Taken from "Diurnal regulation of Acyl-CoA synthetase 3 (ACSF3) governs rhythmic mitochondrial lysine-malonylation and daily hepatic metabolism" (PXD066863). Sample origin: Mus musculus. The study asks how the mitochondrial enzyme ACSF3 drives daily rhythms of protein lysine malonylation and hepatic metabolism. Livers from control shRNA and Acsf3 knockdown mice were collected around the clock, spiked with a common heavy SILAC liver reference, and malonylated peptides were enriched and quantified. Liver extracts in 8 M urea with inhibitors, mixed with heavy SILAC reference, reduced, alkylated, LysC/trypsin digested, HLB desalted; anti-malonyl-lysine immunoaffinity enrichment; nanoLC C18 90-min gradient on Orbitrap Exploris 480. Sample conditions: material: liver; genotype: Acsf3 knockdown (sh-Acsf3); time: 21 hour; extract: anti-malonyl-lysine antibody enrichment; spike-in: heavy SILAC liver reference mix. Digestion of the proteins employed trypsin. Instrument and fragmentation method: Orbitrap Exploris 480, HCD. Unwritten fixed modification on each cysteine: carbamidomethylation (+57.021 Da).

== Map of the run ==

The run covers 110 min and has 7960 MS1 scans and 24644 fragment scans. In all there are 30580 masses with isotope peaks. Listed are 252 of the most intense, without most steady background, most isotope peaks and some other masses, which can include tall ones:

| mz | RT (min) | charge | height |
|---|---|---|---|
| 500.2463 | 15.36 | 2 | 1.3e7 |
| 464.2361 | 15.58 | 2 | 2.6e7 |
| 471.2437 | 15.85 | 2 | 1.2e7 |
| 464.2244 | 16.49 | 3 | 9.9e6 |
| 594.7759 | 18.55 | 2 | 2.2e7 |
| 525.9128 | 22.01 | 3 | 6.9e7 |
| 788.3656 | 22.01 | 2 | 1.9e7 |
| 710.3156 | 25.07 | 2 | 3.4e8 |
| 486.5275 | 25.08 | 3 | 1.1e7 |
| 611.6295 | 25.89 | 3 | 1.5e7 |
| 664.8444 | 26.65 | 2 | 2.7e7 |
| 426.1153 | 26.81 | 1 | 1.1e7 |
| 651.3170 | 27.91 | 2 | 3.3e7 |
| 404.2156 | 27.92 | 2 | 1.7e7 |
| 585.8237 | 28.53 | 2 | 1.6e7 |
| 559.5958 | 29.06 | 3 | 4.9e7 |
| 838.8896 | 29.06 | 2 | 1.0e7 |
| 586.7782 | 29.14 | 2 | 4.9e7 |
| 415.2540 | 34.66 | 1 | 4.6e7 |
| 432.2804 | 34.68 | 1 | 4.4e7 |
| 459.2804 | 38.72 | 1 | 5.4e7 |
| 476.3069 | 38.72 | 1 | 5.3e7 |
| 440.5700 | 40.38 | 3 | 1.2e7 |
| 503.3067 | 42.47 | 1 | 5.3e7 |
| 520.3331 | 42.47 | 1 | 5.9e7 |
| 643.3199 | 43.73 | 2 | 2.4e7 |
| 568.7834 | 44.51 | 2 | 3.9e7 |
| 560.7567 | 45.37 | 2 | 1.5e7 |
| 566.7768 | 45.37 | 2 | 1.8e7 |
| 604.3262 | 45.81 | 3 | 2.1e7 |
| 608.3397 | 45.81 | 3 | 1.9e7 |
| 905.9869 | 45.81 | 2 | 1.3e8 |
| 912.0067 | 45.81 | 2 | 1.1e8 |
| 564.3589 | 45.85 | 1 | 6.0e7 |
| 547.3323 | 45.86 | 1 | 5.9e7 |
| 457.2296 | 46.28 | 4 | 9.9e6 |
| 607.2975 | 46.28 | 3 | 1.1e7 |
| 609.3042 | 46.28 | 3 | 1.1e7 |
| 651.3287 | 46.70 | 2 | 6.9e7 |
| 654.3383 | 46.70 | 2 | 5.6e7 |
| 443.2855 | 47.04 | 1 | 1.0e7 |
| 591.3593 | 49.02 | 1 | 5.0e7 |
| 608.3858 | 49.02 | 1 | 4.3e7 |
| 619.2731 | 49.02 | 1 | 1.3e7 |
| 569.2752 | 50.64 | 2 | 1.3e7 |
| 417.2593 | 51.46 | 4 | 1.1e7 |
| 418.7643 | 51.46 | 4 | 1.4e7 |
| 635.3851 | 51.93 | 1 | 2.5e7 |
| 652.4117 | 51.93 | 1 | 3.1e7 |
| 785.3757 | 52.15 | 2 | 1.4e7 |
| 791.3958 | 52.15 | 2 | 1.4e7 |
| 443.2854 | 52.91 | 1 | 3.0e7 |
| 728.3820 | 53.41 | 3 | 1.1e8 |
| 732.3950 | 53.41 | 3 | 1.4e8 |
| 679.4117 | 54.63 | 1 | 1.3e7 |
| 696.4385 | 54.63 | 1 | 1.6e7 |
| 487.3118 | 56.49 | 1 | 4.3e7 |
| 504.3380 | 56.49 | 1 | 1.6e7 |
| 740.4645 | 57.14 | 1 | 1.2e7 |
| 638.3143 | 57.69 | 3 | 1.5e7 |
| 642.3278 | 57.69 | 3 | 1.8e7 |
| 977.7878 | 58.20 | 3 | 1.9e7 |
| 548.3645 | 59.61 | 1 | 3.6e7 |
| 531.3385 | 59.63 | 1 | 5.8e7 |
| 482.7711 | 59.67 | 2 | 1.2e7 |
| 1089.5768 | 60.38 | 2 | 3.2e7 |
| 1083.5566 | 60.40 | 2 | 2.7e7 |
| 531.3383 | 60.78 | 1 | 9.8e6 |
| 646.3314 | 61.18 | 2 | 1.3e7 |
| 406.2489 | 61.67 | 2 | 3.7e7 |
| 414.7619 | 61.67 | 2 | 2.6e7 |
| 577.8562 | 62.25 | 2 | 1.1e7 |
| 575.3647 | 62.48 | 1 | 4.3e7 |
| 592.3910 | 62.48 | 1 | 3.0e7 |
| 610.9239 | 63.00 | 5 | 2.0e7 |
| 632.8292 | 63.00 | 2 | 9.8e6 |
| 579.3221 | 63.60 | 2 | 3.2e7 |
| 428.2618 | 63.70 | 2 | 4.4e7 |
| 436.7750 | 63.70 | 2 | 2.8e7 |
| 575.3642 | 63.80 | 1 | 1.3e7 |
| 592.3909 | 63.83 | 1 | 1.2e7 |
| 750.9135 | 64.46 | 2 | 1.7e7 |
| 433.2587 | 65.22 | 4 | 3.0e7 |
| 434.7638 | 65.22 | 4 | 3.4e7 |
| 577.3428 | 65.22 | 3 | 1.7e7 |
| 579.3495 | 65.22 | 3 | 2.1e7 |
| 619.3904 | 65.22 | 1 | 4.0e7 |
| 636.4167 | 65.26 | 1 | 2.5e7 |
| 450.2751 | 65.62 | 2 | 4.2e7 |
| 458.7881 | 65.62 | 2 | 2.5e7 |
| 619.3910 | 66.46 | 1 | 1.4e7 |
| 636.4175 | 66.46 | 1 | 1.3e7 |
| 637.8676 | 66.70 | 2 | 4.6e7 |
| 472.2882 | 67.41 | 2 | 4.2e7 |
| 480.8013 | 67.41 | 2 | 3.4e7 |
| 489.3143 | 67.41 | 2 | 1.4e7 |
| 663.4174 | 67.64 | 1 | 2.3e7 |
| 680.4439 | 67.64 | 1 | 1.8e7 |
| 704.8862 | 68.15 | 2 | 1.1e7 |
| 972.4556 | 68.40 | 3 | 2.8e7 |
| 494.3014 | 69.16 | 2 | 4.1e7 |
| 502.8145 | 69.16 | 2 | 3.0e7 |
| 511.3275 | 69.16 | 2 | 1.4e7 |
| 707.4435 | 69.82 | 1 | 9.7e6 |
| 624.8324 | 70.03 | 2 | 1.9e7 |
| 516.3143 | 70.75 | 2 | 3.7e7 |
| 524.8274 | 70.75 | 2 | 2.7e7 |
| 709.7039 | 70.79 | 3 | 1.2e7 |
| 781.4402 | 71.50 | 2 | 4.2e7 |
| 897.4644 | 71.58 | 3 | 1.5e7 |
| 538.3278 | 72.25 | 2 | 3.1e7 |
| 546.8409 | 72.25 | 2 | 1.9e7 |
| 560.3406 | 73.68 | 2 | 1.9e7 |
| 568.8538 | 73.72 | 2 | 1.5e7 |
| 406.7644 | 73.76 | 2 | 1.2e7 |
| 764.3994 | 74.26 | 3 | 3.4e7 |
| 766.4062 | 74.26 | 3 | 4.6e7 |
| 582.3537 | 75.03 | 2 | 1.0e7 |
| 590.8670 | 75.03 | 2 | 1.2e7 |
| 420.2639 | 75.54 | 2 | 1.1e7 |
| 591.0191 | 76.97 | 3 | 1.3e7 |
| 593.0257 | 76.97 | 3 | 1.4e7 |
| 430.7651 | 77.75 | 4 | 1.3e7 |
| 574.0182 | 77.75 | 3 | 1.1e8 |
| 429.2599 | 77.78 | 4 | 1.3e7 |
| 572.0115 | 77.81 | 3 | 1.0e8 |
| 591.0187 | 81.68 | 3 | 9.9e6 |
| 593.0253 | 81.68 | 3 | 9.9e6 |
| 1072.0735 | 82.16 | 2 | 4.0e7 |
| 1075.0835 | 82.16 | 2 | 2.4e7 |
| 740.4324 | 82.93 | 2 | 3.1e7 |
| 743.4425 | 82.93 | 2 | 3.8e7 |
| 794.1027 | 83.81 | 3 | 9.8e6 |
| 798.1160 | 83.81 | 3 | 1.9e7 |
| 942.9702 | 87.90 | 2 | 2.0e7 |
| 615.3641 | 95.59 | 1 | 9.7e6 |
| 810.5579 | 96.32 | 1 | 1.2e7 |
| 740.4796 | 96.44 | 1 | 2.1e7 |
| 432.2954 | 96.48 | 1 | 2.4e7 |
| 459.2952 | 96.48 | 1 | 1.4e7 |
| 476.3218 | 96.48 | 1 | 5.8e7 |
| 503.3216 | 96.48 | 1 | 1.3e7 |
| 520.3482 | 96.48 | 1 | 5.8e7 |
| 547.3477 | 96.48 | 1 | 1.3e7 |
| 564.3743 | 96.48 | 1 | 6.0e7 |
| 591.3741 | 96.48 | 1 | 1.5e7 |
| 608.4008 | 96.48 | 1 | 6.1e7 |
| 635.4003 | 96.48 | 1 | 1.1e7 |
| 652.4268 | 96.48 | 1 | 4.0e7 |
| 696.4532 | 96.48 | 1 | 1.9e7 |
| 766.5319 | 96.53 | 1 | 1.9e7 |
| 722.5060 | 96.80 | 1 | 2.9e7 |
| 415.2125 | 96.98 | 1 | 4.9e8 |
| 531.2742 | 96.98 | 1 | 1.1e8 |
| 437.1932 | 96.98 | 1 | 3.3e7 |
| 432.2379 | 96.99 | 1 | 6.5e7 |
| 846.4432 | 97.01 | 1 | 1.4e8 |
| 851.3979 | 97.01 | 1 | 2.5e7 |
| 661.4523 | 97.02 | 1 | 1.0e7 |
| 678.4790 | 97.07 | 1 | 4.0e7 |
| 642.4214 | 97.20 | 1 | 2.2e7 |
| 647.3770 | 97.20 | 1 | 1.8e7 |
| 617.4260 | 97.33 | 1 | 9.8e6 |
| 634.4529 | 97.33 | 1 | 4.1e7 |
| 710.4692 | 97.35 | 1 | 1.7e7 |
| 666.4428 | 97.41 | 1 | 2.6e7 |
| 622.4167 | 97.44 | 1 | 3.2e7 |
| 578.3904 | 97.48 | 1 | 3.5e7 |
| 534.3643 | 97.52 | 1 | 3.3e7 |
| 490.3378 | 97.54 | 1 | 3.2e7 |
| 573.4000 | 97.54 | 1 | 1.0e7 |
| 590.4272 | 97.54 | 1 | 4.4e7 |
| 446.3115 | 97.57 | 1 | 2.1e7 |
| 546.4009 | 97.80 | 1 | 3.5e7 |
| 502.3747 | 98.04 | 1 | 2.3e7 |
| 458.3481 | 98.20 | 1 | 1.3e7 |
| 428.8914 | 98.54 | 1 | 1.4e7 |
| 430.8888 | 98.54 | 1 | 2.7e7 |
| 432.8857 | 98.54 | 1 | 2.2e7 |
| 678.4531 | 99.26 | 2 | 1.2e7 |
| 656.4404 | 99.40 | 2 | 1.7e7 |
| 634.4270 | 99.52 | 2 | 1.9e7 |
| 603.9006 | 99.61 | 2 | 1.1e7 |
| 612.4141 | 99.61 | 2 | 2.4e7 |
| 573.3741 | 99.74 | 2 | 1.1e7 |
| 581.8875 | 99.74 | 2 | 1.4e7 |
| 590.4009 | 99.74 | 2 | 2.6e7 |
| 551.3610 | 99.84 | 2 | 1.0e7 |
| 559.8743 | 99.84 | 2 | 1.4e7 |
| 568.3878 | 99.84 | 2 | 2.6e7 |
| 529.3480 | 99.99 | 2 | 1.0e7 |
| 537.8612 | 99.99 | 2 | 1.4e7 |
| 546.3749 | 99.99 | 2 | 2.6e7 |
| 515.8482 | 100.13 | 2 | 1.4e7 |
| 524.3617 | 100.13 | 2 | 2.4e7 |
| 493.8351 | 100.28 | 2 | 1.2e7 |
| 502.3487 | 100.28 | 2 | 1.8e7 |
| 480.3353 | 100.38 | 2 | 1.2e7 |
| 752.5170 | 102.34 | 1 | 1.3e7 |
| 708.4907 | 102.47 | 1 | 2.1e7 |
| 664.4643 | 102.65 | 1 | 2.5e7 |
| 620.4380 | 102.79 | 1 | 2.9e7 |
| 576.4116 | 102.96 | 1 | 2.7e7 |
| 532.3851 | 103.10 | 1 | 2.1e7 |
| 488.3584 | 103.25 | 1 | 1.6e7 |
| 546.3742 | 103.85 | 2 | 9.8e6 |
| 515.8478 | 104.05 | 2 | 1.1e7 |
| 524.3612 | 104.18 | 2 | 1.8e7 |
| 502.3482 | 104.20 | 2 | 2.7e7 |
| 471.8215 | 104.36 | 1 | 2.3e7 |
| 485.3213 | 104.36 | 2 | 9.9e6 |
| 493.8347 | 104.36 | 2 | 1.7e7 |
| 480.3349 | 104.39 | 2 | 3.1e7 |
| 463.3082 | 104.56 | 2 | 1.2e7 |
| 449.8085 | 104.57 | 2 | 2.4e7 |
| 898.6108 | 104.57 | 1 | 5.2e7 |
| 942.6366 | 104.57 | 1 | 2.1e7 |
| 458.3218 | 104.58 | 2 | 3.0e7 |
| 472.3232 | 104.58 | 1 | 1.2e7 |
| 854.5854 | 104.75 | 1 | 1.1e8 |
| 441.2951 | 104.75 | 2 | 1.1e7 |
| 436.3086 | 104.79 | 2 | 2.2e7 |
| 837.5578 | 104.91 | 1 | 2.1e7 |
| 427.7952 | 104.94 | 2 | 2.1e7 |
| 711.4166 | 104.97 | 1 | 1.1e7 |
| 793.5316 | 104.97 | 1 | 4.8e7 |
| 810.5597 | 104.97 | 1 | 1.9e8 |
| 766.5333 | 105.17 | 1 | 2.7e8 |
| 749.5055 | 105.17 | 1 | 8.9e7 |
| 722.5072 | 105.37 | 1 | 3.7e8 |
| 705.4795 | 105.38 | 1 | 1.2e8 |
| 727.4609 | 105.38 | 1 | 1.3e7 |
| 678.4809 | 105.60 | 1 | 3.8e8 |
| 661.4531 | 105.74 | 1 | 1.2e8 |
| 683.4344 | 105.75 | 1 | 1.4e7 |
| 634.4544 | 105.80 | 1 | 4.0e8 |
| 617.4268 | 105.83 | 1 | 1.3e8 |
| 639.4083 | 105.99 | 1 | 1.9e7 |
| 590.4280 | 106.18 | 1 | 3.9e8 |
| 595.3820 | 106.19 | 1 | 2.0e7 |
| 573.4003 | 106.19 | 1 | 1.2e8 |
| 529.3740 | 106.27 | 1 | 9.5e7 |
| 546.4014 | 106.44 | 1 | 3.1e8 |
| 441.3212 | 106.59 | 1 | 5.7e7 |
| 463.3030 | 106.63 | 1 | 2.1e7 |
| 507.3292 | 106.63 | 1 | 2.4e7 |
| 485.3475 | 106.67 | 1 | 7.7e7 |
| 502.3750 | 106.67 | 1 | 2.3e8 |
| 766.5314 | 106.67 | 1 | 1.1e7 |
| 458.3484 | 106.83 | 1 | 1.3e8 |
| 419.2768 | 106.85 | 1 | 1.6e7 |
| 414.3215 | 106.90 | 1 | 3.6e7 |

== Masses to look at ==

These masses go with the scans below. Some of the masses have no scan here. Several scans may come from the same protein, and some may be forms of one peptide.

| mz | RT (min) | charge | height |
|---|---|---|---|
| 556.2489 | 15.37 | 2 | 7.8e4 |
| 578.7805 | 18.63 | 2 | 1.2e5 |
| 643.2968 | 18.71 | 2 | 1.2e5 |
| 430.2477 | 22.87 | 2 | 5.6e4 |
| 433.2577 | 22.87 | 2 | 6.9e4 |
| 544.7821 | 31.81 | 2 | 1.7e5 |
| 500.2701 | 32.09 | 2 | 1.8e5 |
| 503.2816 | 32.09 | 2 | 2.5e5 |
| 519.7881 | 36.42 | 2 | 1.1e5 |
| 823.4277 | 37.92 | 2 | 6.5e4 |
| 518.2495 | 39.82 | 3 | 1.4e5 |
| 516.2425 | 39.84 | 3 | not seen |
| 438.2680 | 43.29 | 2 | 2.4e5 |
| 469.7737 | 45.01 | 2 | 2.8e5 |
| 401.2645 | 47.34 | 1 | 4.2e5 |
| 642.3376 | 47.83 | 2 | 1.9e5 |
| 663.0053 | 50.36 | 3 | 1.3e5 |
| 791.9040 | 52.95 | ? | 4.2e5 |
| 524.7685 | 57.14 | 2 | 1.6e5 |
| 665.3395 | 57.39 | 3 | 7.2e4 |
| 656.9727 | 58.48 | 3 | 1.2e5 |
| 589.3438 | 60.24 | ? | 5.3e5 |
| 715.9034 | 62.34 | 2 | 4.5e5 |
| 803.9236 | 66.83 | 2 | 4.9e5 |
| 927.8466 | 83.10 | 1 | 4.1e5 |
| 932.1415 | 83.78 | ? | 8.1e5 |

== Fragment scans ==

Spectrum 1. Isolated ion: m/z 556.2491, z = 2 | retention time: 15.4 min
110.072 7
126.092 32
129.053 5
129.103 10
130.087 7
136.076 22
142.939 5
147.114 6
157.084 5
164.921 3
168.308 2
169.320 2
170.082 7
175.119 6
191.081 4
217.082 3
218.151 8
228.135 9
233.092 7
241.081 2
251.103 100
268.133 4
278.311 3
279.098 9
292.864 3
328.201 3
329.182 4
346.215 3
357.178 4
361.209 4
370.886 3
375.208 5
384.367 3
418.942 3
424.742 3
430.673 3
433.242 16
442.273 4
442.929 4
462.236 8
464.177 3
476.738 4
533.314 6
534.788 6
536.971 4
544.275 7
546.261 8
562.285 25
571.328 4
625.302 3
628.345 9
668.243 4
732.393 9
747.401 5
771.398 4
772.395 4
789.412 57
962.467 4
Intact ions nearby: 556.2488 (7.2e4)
Top hit: DYGK(+86.00)ESQAK
Certainty: almost certain
From: Small ribosomal subunit protein eS12 (Rps12, P63323)
Fragment annotation: 147.114 is y1+; 218.151 is y2+; 346.215 is y3+; 433.242 is y4+; 562.285 is y5+; 279.098 is b2+; 129.103 is y1-H2O+; 130.087 is y1-NH3+; 328.201 is y3-H2O+; 329.182 is y3-NH3+; 544.275 is y5-H2O+; 251.103 is a2+; 217.082 is internal ES; 136.076 is imm. Y

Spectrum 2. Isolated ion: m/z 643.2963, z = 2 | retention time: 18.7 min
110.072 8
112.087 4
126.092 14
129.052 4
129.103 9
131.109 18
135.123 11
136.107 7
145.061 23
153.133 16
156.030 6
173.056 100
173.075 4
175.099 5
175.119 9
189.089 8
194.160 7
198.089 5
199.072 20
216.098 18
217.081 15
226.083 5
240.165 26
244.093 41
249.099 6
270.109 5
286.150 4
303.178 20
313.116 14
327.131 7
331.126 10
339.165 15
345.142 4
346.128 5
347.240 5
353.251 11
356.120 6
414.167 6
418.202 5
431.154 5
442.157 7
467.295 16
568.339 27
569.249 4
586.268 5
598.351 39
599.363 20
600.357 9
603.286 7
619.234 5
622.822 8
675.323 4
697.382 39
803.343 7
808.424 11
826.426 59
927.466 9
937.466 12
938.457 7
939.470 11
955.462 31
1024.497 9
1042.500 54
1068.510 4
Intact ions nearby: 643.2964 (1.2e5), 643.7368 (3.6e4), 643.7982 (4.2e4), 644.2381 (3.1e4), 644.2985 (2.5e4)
Top hit: DGASEEETNLSK(+6.02)
Certainty: almost certain
From: Carboxylesterase 1D (Ces1d, Q8VCT4)
Fragment annotation: 153.133 is y1+; 240.165 is y2+; 353.251 is y3+; 467.295 is y4+; 568.339 is y5+; 697.382 is y6+; 826.426 is y7+; 955.462 is y8+; 1042.500 is y9+; 173.056 is b2+; 244.093 is b3+; 331.126 is b4+; 135.123 is y1-H2O+; 136.107 is y1-NH3+; 937.466 is y8-H2O+; 1024.497 is y9-H2O+; 226.083 is b3-H2O+; 313.116 is b4-H2O+; 442.157 is b5-H2O+; 145.061 is a2+; 216.098 is a3+; 189.089 is internal SE-CO; 199.072 is internal SE-H2O; 217.081 is internal SE; 327.131 is internal ETN-H2O; 345.142 is internal ETN

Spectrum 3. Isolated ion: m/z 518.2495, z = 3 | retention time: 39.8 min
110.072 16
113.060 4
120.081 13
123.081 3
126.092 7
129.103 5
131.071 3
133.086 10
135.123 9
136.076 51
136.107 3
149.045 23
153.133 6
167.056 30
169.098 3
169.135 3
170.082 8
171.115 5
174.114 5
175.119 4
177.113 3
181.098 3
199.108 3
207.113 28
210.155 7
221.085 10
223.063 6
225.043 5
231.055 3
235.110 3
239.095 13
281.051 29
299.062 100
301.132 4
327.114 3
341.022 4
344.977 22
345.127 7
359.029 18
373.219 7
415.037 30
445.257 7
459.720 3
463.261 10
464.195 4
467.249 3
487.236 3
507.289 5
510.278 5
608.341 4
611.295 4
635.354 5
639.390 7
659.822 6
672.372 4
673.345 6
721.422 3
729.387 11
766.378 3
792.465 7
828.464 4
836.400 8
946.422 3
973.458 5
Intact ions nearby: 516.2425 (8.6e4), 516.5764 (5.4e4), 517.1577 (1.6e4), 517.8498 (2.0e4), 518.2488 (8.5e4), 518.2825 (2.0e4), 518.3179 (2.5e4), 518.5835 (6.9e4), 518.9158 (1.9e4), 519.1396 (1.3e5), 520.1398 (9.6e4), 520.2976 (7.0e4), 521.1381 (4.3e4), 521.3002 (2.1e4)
Top hit: AYPTFHYYHYGK(+6.02)
Certainty: almost certain
From: Protein disulfide-isomerase A5 (Pdia5, Q921X9)
Fragment annotation: 153.133 is y1+; 210.155 is y2+; 373.219 is y3+; 510.278 is y4+; 673.345 is y5+; 836.400 is y6+; 973.458 is y7+; 487.236 is y7++; 611.295 is y9++; 659.822 is y10++; 235.110 is b2+; 135.123 is y1-H2O+; 136.107 is y1-NH3+; 207.113 is a2+; 464.195 is internal HYY; 110.072 is imm. H; 120.081 is imm. F; 136.076 is imm. Y

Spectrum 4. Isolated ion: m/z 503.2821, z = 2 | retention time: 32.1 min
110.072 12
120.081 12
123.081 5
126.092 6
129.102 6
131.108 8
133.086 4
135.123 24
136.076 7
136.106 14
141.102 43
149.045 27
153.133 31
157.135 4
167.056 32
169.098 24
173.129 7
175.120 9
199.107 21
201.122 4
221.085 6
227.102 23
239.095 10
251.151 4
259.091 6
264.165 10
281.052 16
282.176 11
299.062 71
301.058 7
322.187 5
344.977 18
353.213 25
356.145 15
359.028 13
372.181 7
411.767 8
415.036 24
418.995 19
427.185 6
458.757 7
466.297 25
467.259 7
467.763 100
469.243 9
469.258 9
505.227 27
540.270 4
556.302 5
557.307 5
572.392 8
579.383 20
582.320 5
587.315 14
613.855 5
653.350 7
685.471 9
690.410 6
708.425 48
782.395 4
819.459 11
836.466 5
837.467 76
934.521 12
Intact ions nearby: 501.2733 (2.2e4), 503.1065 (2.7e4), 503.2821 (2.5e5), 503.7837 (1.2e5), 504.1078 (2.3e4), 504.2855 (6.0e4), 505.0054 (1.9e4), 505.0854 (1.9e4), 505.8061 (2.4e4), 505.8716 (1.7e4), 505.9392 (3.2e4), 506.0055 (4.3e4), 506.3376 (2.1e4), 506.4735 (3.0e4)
Top hit: APEEILAEK(+6.02)
Certainty: almost certain
From: Carboxylesterase 1D (Ces1d, Q8VCT4) (or a close relative)
Fragment annotation: 153.133 is y1+; 282.176 is y2+; 353.213 is y3+; 466.297 is y4+; 579.383 is y5+; 708.425 is y6+; 837.467 is y7+; 934.521 is y8+; 467.763 is y8++; 169.098 is b2+; 427.185 is b4+; 540.270 is b5+; 653.350 is b6+; 135.123 is y1-H2O+; 136.106 is y1-NH3+; 264.165 is y2-H2O+; 690.410 is y6-H2O+; 819.459 is y7-H2O+; 458.757 is y8-H2O++; 141.102 is a2+; 199.107 is internal PE-CO; 227.102 is internal PE; 259.091 is internal EE; 356.145 is internal PEE

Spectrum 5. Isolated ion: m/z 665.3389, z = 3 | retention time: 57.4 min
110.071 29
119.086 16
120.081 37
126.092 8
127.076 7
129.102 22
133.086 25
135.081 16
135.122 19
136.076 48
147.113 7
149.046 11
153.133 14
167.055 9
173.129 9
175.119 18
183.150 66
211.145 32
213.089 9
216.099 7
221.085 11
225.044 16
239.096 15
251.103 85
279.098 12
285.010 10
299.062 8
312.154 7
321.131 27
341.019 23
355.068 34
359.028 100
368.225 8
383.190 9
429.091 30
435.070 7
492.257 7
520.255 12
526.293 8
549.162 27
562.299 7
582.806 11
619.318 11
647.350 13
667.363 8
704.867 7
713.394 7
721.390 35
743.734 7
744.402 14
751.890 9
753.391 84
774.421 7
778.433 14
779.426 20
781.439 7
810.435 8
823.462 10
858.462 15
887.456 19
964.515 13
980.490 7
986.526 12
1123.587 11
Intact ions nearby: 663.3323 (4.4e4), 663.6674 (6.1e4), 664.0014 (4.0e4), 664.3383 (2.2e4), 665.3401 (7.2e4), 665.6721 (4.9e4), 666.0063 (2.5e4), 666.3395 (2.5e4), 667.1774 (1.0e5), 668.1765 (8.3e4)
Top hit: DYPLPDVAHVTM(+15.99)LSASQK(+6.02)
Certainty: almost certain
From: Cytochrome c oxidase subunit 4 isoform 1, mitochondrial (Cox4i1, P19783)
Fragment annotation: 153.133 is y1+; 368.225 is y3+; 526.293 is y5+; 887.456 is y8+; 986.526 is y9+; 1123.587 is y10+; 562.299 is y10++; 647.350 is y12++; 704.867 is y13++; 753.391 is y14++; 858.462 is y16++; 279.098 is b2+; 135.122 is y1-H2O+; 823.462 is y8-CH4SO+; 721.390 is y14-CH4SO++; 251.103 is a2+; 312.154 is internal PDV; 383.190 is internal PDVA; 520.255 is internal PDVAH; 619.318 is internal PDVAHV; 110.071 is imm. H; 136.076 is imm. Y

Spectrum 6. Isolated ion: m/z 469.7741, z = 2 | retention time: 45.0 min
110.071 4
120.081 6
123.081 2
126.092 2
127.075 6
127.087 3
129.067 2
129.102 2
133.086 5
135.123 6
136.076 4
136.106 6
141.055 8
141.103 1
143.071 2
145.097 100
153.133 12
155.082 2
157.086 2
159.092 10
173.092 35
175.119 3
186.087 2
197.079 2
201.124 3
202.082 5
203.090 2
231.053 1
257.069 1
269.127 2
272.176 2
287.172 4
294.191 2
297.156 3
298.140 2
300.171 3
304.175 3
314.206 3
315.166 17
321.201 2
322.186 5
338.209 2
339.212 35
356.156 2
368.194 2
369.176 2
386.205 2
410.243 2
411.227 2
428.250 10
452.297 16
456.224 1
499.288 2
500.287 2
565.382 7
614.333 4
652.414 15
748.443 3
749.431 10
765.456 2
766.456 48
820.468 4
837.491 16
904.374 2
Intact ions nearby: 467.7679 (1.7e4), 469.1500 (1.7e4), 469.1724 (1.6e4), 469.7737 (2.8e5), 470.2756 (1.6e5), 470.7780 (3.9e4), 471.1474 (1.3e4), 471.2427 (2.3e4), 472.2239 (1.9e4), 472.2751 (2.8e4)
Top hit: TANSLLWK(+6.02)
Certainty: almost certain
From: Carboxylesterase 1D (Ces1d, Q8VCT4)
Fragment annotation: 153.133 is y1+; 339.212 is y2+; 452.297 is y3+; 565.382 is y4+; 652.414 is y5+; 766.456 is y6+; 837.491 is y7+; 173.092 is b2+; 135.123 is y1-H2O+; 136.106 is y1-NH3+; 321.201 is y2-H2O+; 322.186 is y2-NH3+; 748.443 is y6-H2O+; 749.431 is y6-NH3+; 820.468 is y7-NH3+; 410.243 is y7-H2O++; 155.082 is b2-H2O+; 269.127 is b3-H2O+; 356.156 is b4-H2O+; 145.097 is a2+; 186.087 is internal AN; 201.124 is internal SL; 202.082 is internal NS; 272.176 is internal LW-CO; 297.156 is internal NSL-H2O; 300.171 is internal LW; 314.206 is internal SLL; 315.166 is internal NSL; 386.205 is internal ANSL; 428.250 is internal NSLL; 500.287 is internal SLLW; 159.092 is imm. W

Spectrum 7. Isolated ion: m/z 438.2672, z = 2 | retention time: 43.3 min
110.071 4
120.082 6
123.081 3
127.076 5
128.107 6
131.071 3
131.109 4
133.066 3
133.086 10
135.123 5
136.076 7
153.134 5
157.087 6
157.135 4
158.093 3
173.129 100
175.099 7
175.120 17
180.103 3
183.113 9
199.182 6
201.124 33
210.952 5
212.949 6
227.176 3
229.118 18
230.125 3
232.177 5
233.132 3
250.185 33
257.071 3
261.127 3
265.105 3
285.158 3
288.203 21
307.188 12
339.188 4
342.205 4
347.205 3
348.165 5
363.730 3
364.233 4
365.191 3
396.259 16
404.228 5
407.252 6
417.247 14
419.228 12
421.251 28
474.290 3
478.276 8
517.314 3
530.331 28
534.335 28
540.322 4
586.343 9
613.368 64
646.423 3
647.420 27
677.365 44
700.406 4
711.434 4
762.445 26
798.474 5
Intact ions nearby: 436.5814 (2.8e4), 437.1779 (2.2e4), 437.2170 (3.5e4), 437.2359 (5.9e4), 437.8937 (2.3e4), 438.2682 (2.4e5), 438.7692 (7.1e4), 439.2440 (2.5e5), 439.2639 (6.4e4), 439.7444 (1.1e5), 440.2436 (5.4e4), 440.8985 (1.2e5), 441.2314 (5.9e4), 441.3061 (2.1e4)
Top hit: LDLLGNPK(+6.02)
Certainty: almost certain
From: Carboxylesterase 1D (Ces1d, Q8VCT4)
Fragment annotation: 153.134 is y1+; 250.185 is y2+; 364.233 is y3+; 421.251 is y4+; 534.335 is y5+; 647.420 is y6+; 762.445 is y7+; 229.118 is b2+; 342.205 is b3+; 135.123 is y1-H2O+; 232.177 is y2-H2O+; 347.205 is y3-NH3+; 404.228 is y4-NH3+; 517.314 is y5-NH3+; 201.124 is a2+; 285.158 is internal LGN

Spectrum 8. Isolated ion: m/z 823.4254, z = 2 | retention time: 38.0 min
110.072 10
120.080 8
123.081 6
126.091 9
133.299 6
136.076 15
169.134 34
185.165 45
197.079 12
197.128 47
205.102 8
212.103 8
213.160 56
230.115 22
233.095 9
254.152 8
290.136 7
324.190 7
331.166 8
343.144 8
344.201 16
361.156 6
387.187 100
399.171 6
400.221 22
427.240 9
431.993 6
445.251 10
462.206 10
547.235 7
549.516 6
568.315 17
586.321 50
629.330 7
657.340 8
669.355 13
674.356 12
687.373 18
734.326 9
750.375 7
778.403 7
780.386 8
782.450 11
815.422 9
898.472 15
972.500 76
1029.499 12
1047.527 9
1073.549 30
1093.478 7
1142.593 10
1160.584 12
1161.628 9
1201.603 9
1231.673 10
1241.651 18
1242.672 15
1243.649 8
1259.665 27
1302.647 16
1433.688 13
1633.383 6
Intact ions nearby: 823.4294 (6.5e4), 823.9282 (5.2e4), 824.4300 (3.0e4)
Top hit: IVMTQTPSSKSVPVGD
Certainty: almost certain
Fragment annotation: 290.136 is y3+; 387.187 is y4+; 972.500 is y10+; 1201.603 is y12+; 1302.647 is y13+; 1433.688 is y14+; 213.160 is b2+; 344.201 is b3+; 445.251 is b4+; 674.356 is b6+; 1073.549 is b10+; 1160.584 is b11+; 1259.665 is b12+; 427.240 is b4-H2O+; 1142.593 is b11-H2O+; 1241.651 is b12-H2O+; 185.165 is a2+; 1231.673 is a12+; 169.134 is internal VP-CO; 197.128 is internal VP; 205.102 is internal MT-CO; 212.103 is internal TQ-H2O; 230.115 is internal TQ; 233.095 is internal MT; 254.152 is internal PVG; 343.144 is internal MTQ-H2O; 361.156 is internal MTQ; 400.221 is internal PSSK; 586.321 is internal PSSKSV

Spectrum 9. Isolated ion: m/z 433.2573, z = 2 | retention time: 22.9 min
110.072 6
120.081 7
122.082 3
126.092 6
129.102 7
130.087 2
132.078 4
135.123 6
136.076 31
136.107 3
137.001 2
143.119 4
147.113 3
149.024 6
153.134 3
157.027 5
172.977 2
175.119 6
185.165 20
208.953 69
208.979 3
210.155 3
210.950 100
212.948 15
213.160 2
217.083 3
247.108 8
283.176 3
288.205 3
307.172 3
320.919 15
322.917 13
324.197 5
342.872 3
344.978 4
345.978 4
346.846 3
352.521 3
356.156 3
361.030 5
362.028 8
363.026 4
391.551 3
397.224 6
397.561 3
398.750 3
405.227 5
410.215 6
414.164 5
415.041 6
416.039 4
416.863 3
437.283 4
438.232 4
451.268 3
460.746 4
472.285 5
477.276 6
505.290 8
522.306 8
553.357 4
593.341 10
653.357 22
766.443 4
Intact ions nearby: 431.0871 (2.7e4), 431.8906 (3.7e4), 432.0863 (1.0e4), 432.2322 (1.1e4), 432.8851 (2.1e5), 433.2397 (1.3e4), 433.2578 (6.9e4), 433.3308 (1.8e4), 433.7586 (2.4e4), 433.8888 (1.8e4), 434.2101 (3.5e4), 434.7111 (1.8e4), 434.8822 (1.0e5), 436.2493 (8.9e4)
Top hit: VISELNGK(+6.02)
Certainty: highly likely
From: Large ribosomal subunit protein P2 (Rplp2, P99027)
Fragment annotation: 153.134 is y1+; 210.155 is y2+; 324.197 is y3+; 437.283 is y4+; 653.357 is y6+; 766.443 is y7+; 213.160 is b2+; 135.123 is y1-H2O+; 136.107 is y1-NH3+; 307.172 is y3-NH3+; 185.165 is a2+

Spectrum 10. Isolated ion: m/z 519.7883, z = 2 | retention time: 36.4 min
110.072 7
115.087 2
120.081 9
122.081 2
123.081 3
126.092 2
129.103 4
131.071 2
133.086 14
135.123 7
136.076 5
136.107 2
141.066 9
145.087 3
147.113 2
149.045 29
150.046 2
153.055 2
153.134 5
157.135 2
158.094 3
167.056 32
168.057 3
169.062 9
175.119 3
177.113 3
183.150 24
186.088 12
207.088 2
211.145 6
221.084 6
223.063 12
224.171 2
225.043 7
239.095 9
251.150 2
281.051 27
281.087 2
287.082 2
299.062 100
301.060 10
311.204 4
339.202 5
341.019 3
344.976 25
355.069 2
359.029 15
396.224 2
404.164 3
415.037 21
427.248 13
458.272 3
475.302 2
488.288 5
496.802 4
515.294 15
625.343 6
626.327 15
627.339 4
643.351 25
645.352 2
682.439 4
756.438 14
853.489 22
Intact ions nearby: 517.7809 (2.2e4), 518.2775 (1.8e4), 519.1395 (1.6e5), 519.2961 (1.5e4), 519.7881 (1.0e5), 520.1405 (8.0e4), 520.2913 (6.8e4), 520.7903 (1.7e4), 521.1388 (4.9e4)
Top hit: ANPIQGFSAK(+6.02)
Certainty: almost certain
From: Cytochrome c oxidase subunit 4 isoform 1, mitochondrial (Cox4i1, P19783)
Fragment annotation: 153.134 is y1+; 224.171 is y2+; 311.204 is y3+; 458.272 is y4+; 515.294 is y5+; 643.351 is y6+; 756.438 is y7+; 853.489 is y8+; 427.248 is y8++; 186.088 is b2+; 396.224 is b4+; 135.123 is y1-H2O+; 136.107 is y1-NH3+; 625.343 is y6-H2O+; 626.327 is y6-NH3+; 169.062 is b2-NH3+; 158.094 is a2+; 339.202 is internal PIQ; 120.081 is imm. F

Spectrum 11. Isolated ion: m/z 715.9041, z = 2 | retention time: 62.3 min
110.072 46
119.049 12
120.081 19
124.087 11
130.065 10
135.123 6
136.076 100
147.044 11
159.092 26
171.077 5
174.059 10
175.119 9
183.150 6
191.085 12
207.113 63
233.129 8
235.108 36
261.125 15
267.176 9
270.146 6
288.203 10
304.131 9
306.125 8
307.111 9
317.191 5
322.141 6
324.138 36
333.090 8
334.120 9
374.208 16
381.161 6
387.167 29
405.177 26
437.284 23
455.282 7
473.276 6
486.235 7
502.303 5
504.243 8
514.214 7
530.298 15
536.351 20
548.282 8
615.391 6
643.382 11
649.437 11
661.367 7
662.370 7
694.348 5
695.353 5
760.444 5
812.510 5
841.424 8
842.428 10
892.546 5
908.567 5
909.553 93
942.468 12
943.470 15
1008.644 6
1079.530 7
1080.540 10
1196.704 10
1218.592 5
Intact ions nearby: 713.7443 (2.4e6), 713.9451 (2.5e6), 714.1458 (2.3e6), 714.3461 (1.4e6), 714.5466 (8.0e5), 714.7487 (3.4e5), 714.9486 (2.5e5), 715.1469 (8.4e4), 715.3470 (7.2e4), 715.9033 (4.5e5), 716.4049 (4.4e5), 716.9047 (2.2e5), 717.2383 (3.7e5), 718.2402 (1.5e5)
Top hit: SFSTVPYIVGINK(+6.02)
Certainty: almost certain
From: Carboxylesterase 1D (Ces1d, Q8VCT4)
Fragment annotation: 267.176 is y2+; 437.284 is y4+; 536.351 is y5+; 649.437 is y6+; 812.510 is y7+; 909.553 is y8+; 455.282 is y8++; 1196.704 is y11+; 235.108 is b2+; 322.141 is b3+; 135.123 is y1-H2O+; 304.131 is b3-H2O+; 405.177 is b4-H2O+; 504.243 is b5-H2O+; 207.113 is a2+; 233.129 is internal PY-CO; 261.125 is internal PY; 374.208 is internal PYI; 473.276 is internal VPYI; 530.298 is internal PYIVG; 643.382 is internal PYIVGI; 120.081 is imm. F; 136.076 is imm. Y

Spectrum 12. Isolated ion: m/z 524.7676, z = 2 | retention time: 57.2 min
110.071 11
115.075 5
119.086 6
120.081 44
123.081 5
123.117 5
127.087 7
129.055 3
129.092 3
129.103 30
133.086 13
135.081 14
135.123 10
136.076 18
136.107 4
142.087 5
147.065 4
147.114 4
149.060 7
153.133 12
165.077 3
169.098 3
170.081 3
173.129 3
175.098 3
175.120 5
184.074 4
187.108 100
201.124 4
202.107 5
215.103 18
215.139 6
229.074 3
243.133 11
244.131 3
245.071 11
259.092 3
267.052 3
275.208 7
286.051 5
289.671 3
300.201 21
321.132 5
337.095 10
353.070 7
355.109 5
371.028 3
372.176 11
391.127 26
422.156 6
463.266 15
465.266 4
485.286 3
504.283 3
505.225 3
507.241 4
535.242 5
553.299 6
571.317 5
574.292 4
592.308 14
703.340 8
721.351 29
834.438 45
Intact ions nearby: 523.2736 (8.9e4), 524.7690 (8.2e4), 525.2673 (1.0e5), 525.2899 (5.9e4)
Top hit: DVIEEYFK(+6.02)
Certainty: almost certain
From: Small ribosomal subunit protein eS12 (Rps12, P63323)
Fragment annotation: 153.133 is y1+; 300.201 is y2+; 463.266 is y3+; 592.308 is y4+; 721.351 is y5+; 834.438 is y6+; 215.103 is b2+; 135.123 is y1-H2O+; 136.107 is y1-NH3+; 574.292 is y4-H2O+; 703.340 is y5-H2O+; 187.108 is a2+; 215.139 is internal IE-CO; 243.133 is internal IE; 259.092 is internal EE; 372.176 is internal IEE; 422.156 is internal EEY; 535.242 is internal IEEY; 120.081 is imm. F; 136.076 is imm. Y

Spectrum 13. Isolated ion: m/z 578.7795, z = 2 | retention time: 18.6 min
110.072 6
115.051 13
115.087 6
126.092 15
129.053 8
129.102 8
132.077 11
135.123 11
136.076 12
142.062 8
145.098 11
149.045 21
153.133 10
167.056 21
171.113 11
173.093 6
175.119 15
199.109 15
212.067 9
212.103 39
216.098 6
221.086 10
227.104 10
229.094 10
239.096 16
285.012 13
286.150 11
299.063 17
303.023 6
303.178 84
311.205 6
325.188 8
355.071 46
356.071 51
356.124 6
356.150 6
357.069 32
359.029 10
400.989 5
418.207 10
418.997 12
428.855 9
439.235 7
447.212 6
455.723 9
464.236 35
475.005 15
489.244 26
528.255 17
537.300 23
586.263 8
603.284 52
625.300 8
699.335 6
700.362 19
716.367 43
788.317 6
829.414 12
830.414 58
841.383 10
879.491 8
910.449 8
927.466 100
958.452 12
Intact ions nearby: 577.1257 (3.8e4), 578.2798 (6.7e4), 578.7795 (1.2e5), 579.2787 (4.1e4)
Top hit: TPEEYPESAK(+6.02)
Certainty: highly likely
From: N(G),N(G)-dimethylarginine dimethylaminohydrolase 1 (Ddah1, Q9CWS0)
Fragment annotation: 153.133 is y1+; 311.205 is y3+; 537.300 is y5+; 700.362 is y6+; 829.414 is y7+; 958.452 is y8+; 528.255 is y9++; 199.109 is b2+; 135.123 is y1-H2O+; 171.113 is a2+; 136.076 is imm. Y

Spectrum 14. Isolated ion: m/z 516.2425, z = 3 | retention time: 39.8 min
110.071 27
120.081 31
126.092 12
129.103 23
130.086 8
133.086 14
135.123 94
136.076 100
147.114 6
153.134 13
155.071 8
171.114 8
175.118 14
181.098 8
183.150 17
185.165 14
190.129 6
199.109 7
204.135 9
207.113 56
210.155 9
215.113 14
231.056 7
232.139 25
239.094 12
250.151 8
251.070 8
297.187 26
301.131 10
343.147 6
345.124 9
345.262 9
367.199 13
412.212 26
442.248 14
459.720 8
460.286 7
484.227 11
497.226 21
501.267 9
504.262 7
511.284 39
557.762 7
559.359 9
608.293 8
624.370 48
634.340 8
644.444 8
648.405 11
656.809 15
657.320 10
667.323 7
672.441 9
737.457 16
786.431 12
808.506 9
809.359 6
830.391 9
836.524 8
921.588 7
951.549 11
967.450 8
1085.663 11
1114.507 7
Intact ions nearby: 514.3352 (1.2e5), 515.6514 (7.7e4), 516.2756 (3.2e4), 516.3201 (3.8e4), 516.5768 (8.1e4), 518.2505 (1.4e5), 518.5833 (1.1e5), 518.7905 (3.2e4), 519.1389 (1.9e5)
Relative to scan 3, this peptide measures about 6.02 Da lighter. Moved by the same mass: scan 3's y1+ to 147.114, y2+ to 204.135, y3+ to 367.199, y4+ to 504.262, y5+ to 667.323.
Top hit: AYPTFHYYHYGK
Certainty: almost certain
From: Protein disulfide-isomerase A5 (Pdia5, Q921X9)
Fragment annotation: 147.114 is y1+; 204.135 is y2+; 367.199 is y3+; 504.262 is y4+; 667.323 is y5+; 830.391 is y6+; 967.450 is y7+; 484.227 is y7++; 1114.507 is y8+; 557.762 is y8++; 608.293 is y9++; 656.809 is y10++; 129.103 is y1-H2O+; 130.086 is y1-NH3+; 207.113 is a2+; 110.071 is imm. H; 120.081 is imm. F; 136.076 is imm. Y

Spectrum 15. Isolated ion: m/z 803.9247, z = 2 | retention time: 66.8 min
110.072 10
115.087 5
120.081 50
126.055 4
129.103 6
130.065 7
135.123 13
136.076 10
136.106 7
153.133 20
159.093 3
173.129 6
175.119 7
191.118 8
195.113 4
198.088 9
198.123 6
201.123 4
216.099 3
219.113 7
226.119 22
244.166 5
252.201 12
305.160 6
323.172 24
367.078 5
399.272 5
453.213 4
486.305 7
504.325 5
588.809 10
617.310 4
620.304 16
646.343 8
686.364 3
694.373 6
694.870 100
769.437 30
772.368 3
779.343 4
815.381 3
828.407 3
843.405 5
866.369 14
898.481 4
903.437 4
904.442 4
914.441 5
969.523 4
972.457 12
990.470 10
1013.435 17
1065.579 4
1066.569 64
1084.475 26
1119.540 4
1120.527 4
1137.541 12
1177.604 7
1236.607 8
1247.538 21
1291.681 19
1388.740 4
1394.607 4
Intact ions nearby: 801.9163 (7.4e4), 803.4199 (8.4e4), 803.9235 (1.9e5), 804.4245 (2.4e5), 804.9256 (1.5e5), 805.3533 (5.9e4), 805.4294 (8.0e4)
Top hit: FAPPQPAEPWSFVK(+6.02)
Certainty: almost certain
From: Carboxylesterase 1D (Ces1d, Q8VCT4) (or a close relative)
Fragment annotation: 153.133 is y1+; 252.201 is y2+; 399.272 is y3+; 486.305 is y4+; 769.437 is y6+; 898.481 is y7+; 969.523 is y8+; 1066.569 is y9+; 1291.681 is y11+; 646.343 is y11++; 1388.740 is y12+; 694.870 is y12++; 219.113 is b2+; 135.123 is y1-H2O+; 136.106 is y1-NH3+; 1177.604 is y10-NH3+; 588.809 is y10-H2O++; 686.364 is y12-NH3++; 191.118 is a2+; 195.113 is internal PP; 198.123 is internal PQ-CO; 226.119 is internal PQ; 323.172 is internal PPQ; 617.310 is internal PWSFV; 620.304 is internal PPQPAE; 120.081 is imm. F; 159.093 is imm. W

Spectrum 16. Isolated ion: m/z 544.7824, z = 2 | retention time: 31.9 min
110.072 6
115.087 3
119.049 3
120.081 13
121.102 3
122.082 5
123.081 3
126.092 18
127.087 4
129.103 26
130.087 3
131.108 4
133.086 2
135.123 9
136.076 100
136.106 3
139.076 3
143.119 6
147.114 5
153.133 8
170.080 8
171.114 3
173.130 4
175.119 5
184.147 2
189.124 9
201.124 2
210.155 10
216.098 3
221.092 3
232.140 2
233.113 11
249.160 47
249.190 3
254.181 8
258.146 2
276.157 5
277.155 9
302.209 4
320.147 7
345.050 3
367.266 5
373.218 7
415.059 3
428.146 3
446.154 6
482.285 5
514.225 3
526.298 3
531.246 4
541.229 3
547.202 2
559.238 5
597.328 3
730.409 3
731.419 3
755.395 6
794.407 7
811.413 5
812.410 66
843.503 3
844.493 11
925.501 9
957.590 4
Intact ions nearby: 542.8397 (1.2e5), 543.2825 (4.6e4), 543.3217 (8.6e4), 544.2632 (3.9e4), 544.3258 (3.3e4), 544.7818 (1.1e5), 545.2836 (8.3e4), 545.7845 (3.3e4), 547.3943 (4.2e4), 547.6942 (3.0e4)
Top hit: YLGGTDDLTK(+6.02)
Certainty: almost certain
From: Carboxylesterase 1D (Ces1d, Q8VCT4)
Fragment annotation: 153.133 is y1+; 254.181 is y2+; 367.266 is y3+; 597.328 is y5+; 755.395 is y7+; 812.410 is y8+; 925.501 is y9+; 277.155 is b2+; 135.123 is y1-H2O+; 136.106 is y1-NH3+; 794.407 is y8-H2O+; 249.160 is a2+; 143.119 is internal LG-CO; 171.114 is internal LG; 216.098 is internal GGT; 136.076 is imm. Y

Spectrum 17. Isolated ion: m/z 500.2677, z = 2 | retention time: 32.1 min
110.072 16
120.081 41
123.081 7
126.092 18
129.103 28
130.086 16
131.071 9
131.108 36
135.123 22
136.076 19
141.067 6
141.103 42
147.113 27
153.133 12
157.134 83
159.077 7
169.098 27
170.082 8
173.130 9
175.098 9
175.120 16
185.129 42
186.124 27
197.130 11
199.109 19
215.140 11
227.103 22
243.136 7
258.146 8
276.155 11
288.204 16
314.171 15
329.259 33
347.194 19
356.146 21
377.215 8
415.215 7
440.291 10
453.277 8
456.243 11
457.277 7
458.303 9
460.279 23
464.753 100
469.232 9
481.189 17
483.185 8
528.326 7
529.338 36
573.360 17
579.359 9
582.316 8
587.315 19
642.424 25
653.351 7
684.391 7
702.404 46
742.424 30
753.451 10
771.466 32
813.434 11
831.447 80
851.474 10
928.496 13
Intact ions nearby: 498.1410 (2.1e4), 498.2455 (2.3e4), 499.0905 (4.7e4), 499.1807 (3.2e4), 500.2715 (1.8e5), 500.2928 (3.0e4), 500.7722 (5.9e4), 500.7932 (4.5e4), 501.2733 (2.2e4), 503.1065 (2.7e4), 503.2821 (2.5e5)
Against scan 4, this peptide measures about 6.03 Da lighter. Recurring here: that scan's b2+ and b6+. Shifted by that mass: that scan's y2+ to 276.155, y3+ to 347.194, y4+ to 460.279, y5+ to 573.360, y6+ to 702.404.
Top hit: APEEILAEK
Certainty: highly likely
From: Carboxylesterase 1D (Ces1d, Q8VCT4) (or a close relative)
Fragment annotation: 147.113 is y1+; 276.155 is y2+; 347.194 is y3+; 460.279 is y4+; 573.360 is y5+; 702.404 is y6+; 831.447 is y7+; 928.496 is y8+; 464.753 is y8++; 169.098 is b2+; 653.351 is b6+; 129.103 is y1-H2O+; 130.086 is y1-NH3+; 258.146 is y2-H2O+; 684.391 is y6-H2O+; 813.434 is y7-H2O+; 456.243 is y8-NH3++; 141.103 is a2+; 314.171 is internal LAE; 356.146 is internal PEE; 469.232 is internal PEEI; 582.316 is internal PEEIL

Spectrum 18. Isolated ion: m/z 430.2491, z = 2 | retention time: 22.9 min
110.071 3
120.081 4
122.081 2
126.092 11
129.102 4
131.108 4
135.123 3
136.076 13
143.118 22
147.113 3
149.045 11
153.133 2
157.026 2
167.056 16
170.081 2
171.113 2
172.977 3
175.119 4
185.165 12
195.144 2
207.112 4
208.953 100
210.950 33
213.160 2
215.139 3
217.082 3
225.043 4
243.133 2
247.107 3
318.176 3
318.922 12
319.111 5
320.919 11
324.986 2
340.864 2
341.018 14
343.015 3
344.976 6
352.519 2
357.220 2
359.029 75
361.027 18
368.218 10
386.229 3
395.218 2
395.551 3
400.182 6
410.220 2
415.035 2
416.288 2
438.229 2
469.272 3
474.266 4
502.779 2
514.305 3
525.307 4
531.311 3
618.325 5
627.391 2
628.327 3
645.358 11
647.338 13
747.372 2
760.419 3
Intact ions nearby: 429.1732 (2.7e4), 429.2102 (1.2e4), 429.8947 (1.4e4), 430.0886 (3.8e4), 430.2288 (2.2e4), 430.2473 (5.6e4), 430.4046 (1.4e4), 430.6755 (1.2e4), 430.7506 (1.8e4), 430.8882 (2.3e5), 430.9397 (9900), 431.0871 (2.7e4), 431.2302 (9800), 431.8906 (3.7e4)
Relative to scan 9, the neutral mass is about 6.02 Da lighter. Shared peaks include scan 9's b2+. Moved by the same mass: scan 9's y1+ to 147.113, y3+ to 318.176, y6+ to 647.338, y7+ to 760.419.
Top hit: VISELNGK
Certainty: highly likely
From: Large ribosomal subunit protein P2 (Rplp2, P99027)
Fragment annotation: 147.113 is y1+; 318.176 is y3+; 647.338 is y6+; 760.419 is y7+; 213.160 is b2+; 129.102 is y1-H2O+; 185.165 is a2+

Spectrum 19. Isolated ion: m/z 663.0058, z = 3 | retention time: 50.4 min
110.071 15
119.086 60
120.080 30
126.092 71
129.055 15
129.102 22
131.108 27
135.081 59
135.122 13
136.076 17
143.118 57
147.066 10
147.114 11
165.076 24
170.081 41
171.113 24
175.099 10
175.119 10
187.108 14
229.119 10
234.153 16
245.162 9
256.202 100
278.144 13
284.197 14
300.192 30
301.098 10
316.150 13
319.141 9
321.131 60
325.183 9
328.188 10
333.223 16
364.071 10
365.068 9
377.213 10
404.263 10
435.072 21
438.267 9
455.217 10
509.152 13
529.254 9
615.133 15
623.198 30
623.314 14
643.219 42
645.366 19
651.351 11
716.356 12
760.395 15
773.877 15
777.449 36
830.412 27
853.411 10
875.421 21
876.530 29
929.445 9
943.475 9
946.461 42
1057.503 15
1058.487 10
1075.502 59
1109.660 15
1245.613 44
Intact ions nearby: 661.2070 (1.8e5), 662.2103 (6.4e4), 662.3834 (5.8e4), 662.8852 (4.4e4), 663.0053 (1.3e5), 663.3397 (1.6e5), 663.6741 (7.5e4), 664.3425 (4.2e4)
Top hit: K(+86.00)ILDSVGIEADDDRLNK
Certainty: almost certain
From: Large ribosomal subunit protein P2 (Rplp2, P99027)
Fragment annotation: 147.114 is y1+; 645.366 is y5+; 760.395 is y6+; 875.421 is y7+; 946.461 is y8+; 1075.502 is y9+; 1245.613 is y11+; 623.314 is y11++; 716.356 is y13++; 773.877 is y14++; 830.412 is y15++; 328.188 is b2+; 129.102 is y1-H2O+; 929.445 is y8-NH3+; 1057.503 is y9-H2O+; 1058.487 is y9-NH3+; 529.254 is y9-H2O++; 187.108 is a1+; 300.192 is a2+; 316.150 is internal LDS

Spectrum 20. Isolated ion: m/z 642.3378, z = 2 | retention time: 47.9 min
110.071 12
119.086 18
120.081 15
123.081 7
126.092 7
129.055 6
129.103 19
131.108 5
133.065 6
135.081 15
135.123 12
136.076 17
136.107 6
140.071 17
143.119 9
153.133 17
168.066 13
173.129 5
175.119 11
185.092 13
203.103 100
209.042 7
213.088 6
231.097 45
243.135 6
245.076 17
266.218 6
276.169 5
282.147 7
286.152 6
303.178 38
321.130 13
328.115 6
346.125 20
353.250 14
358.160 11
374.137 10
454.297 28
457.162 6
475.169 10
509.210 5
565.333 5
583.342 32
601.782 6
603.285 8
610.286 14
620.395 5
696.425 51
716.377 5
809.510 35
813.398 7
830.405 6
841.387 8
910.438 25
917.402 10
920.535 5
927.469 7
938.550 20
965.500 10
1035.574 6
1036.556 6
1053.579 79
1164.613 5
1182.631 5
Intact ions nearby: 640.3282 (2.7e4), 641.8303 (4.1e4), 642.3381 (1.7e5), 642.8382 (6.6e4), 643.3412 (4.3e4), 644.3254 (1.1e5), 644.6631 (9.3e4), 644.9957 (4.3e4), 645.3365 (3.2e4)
Top hit: TEDELLETSLK(+6.02)
Certainty: almost certain
From: Carboxylesterase 1D (Ces1d, Q8VCT4)
Fragment annotation: 153.133 is y1+; 266.218 is y2+; 353.250 is y3+; 454.297 is y4+; 583.342 is y5+; 696.425 is y6+; 809.510 is y7+; 938.550 is y8+; 1053.579 is y9+; 1182.631 is y10+; 231.097 is b2+; 346.125 is b3+; 475.169 is b4+; 135.123 is y1-H2O+; 136.107 is y1-NH3+; 565.333 is y5-H2O+; 920.535 is y8-H2O+; 1035.574 is y9-H2O+; 1036.556 is y9-NH3+; 1164.613 is y10-H2O+; 213.088 is b2-H2O+; 328.115 is b3-H2O+; 457.162 is b4-H2O+; 203.103 is a2+; 243.135 is internal EL; 245.076 is internal ED; 358.160 is internal DEL

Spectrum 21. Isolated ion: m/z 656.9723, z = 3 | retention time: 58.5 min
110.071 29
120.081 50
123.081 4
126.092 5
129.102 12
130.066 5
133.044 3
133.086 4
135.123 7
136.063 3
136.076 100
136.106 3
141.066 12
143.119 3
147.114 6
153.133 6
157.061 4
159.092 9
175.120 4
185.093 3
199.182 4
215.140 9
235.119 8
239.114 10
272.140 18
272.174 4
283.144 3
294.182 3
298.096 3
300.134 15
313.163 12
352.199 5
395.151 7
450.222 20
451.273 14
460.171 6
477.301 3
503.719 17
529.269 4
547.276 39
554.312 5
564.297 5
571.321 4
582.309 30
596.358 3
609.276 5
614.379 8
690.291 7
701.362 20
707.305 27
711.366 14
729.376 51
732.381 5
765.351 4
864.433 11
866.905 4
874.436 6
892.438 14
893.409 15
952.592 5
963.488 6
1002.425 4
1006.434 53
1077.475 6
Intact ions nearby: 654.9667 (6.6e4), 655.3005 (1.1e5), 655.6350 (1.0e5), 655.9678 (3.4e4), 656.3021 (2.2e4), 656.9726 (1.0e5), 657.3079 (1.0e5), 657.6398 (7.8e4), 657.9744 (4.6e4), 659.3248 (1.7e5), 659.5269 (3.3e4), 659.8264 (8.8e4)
Top hit: HTLVMFYAPW(+15.99)CPHCK(+6.02)
Certainty: highly likely
Also possible: HTLVMFYAP(+15.99)WCPHCK(+6.02) (less likely)
Localization is not certain.
From: Protein disulfide-isomerase A5 (Pdia5, Q921X9)
Fragment annotation for the first candidate: 153.133 is y1+; 313.163 is y2+; 450.222 is y3+; 547.276 is y4+; 707.305 is y5+; 1006.434 is y7+; 503.719 is y7++; 1077.475 is y8+; 239.114 is b2+; 352.199 is b3+; 451.273 is b4+; 582.309 is b5+; 729.376 is b6+; 892.438 is b7+; 963.488 is b8+; 135.123 is y1-H2O+; 136.106 is y1-NH3+; 529.269 is y4-H2O+; 690.291 is y5-NH3+; 564.297 is b5-H2O+; 711.366 is b6-H2O+; 874.436 is b7-H2O+; 554.312 is a5+; 215.140 is internal TL; 235.119 is internal PH; 272.140 is internal PW(+15.99)-CO; 298.096 is internal HC; 300.134 is internal PW(+15.99); 395.151 is internal CPH; 110.071 is imm. H; 120.081 is imm. F; 133.044 is imm. C(cam); 136.076 is imm. Y; 159.092 is imm. W

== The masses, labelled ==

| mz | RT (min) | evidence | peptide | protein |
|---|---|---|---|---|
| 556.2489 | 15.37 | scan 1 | DYGK(+86.00)ESQAK | Rps12 |
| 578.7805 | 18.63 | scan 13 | TPEEYPESAK(+6.02) | Ddah1 |
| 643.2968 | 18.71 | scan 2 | DGASEEETNLSK(+6.02) | Ces1d |
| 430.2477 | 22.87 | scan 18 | VISELNGK | Rplp2 |
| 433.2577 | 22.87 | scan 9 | VISELNGK(+6.02) | Rplp2 |
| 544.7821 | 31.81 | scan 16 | YLGGTDDLTK(+6.02) | Ces1d |
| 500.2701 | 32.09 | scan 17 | APEEILAEK | Ces1d (or a close relative) |
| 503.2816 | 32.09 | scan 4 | APEEILAEK(+6.02) | Ces1d (or a close relative) |
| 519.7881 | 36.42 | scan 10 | ANPIQGFSAK(+6.02) | Cox4i1 |
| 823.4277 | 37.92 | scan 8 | IVMTQTPSSKSVPVGD | - |
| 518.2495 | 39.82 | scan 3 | AYPTFHYYHYGK(+6.02) | Pdia5 |
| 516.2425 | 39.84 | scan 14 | AYPTFHYYHYGK | Pdia5 |
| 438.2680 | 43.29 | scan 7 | LDLLGNPK(+6.02) | Ces1d |
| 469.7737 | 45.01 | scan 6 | TANSLLWK(+6.02) | Ces1d |
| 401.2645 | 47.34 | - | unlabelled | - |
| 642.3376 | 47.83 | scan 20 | TEDELLETSLK(+6.02) | Ces1d |
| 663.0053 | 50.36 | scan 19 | K(+86.00)ILDSVGIEADDDRLNK | Rplp2 |
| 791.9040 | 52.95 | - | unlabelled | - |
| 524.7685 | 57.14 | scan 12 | DVIEEYFK(+6.02) | Rps12 |
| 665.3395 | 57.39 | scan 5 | DYPLPDVAHVTM(+15.99)LSASQK(+6.02) | Cox4i1 |
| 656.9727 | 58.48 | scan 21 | HTLVMFYAPW(+15.99)CPHCK(+6.02) (site uncertain) | Pdia5 |
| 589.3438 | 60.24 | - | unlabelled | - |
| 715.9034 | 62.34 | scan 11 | SFSTVPYIVGINK(+6.02) | Ces1d |
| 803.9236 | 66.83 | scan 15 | FAPPQPAEPWSFVK(+6.02) | Ces1d (or a close relative) |
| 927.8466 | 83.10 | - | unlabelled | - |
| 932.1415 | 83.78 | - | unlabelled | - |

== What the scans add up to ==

- Scans 1 and 12: 2 peptides of Small ribosomal subunit protein eS12 (Rps12, P63323). These scans cover residues 113-129 of its 132 residues.
- Scans 2, 4, 6, 7, 11, 15, 16, 17 and 20: 8 peptides of Carboxylesterase 1D (Ces1d, Q8VCT4). These scans cover residues 65-78, 289-299, 305-312, 330-351, 375-382, 401-410 and 481-492 of its 565 residues. 2 of the peptides could also come from a close relative.
- Scans 3, 14 and 21: 2 peptides of Protein disulfide-isomerase A5 (Pdia5, Q921X9). These scans cover residues 414-428 and 470-481 of its 517 residues.
- Scans 5 and 10: 2 peptides of Cytochrome c oxidase subunit 4 isoform 1, mitochondrial (Cox4i1, P19783). These scans cover residues 43-60 and 150-159 of its 169 residues.
- Scans 9, 18 and 19: 2 peptides of Large ribosomal subunit protein P2 (Rplp2, P99027). These scans cover residues 25-49 of its 115 residues.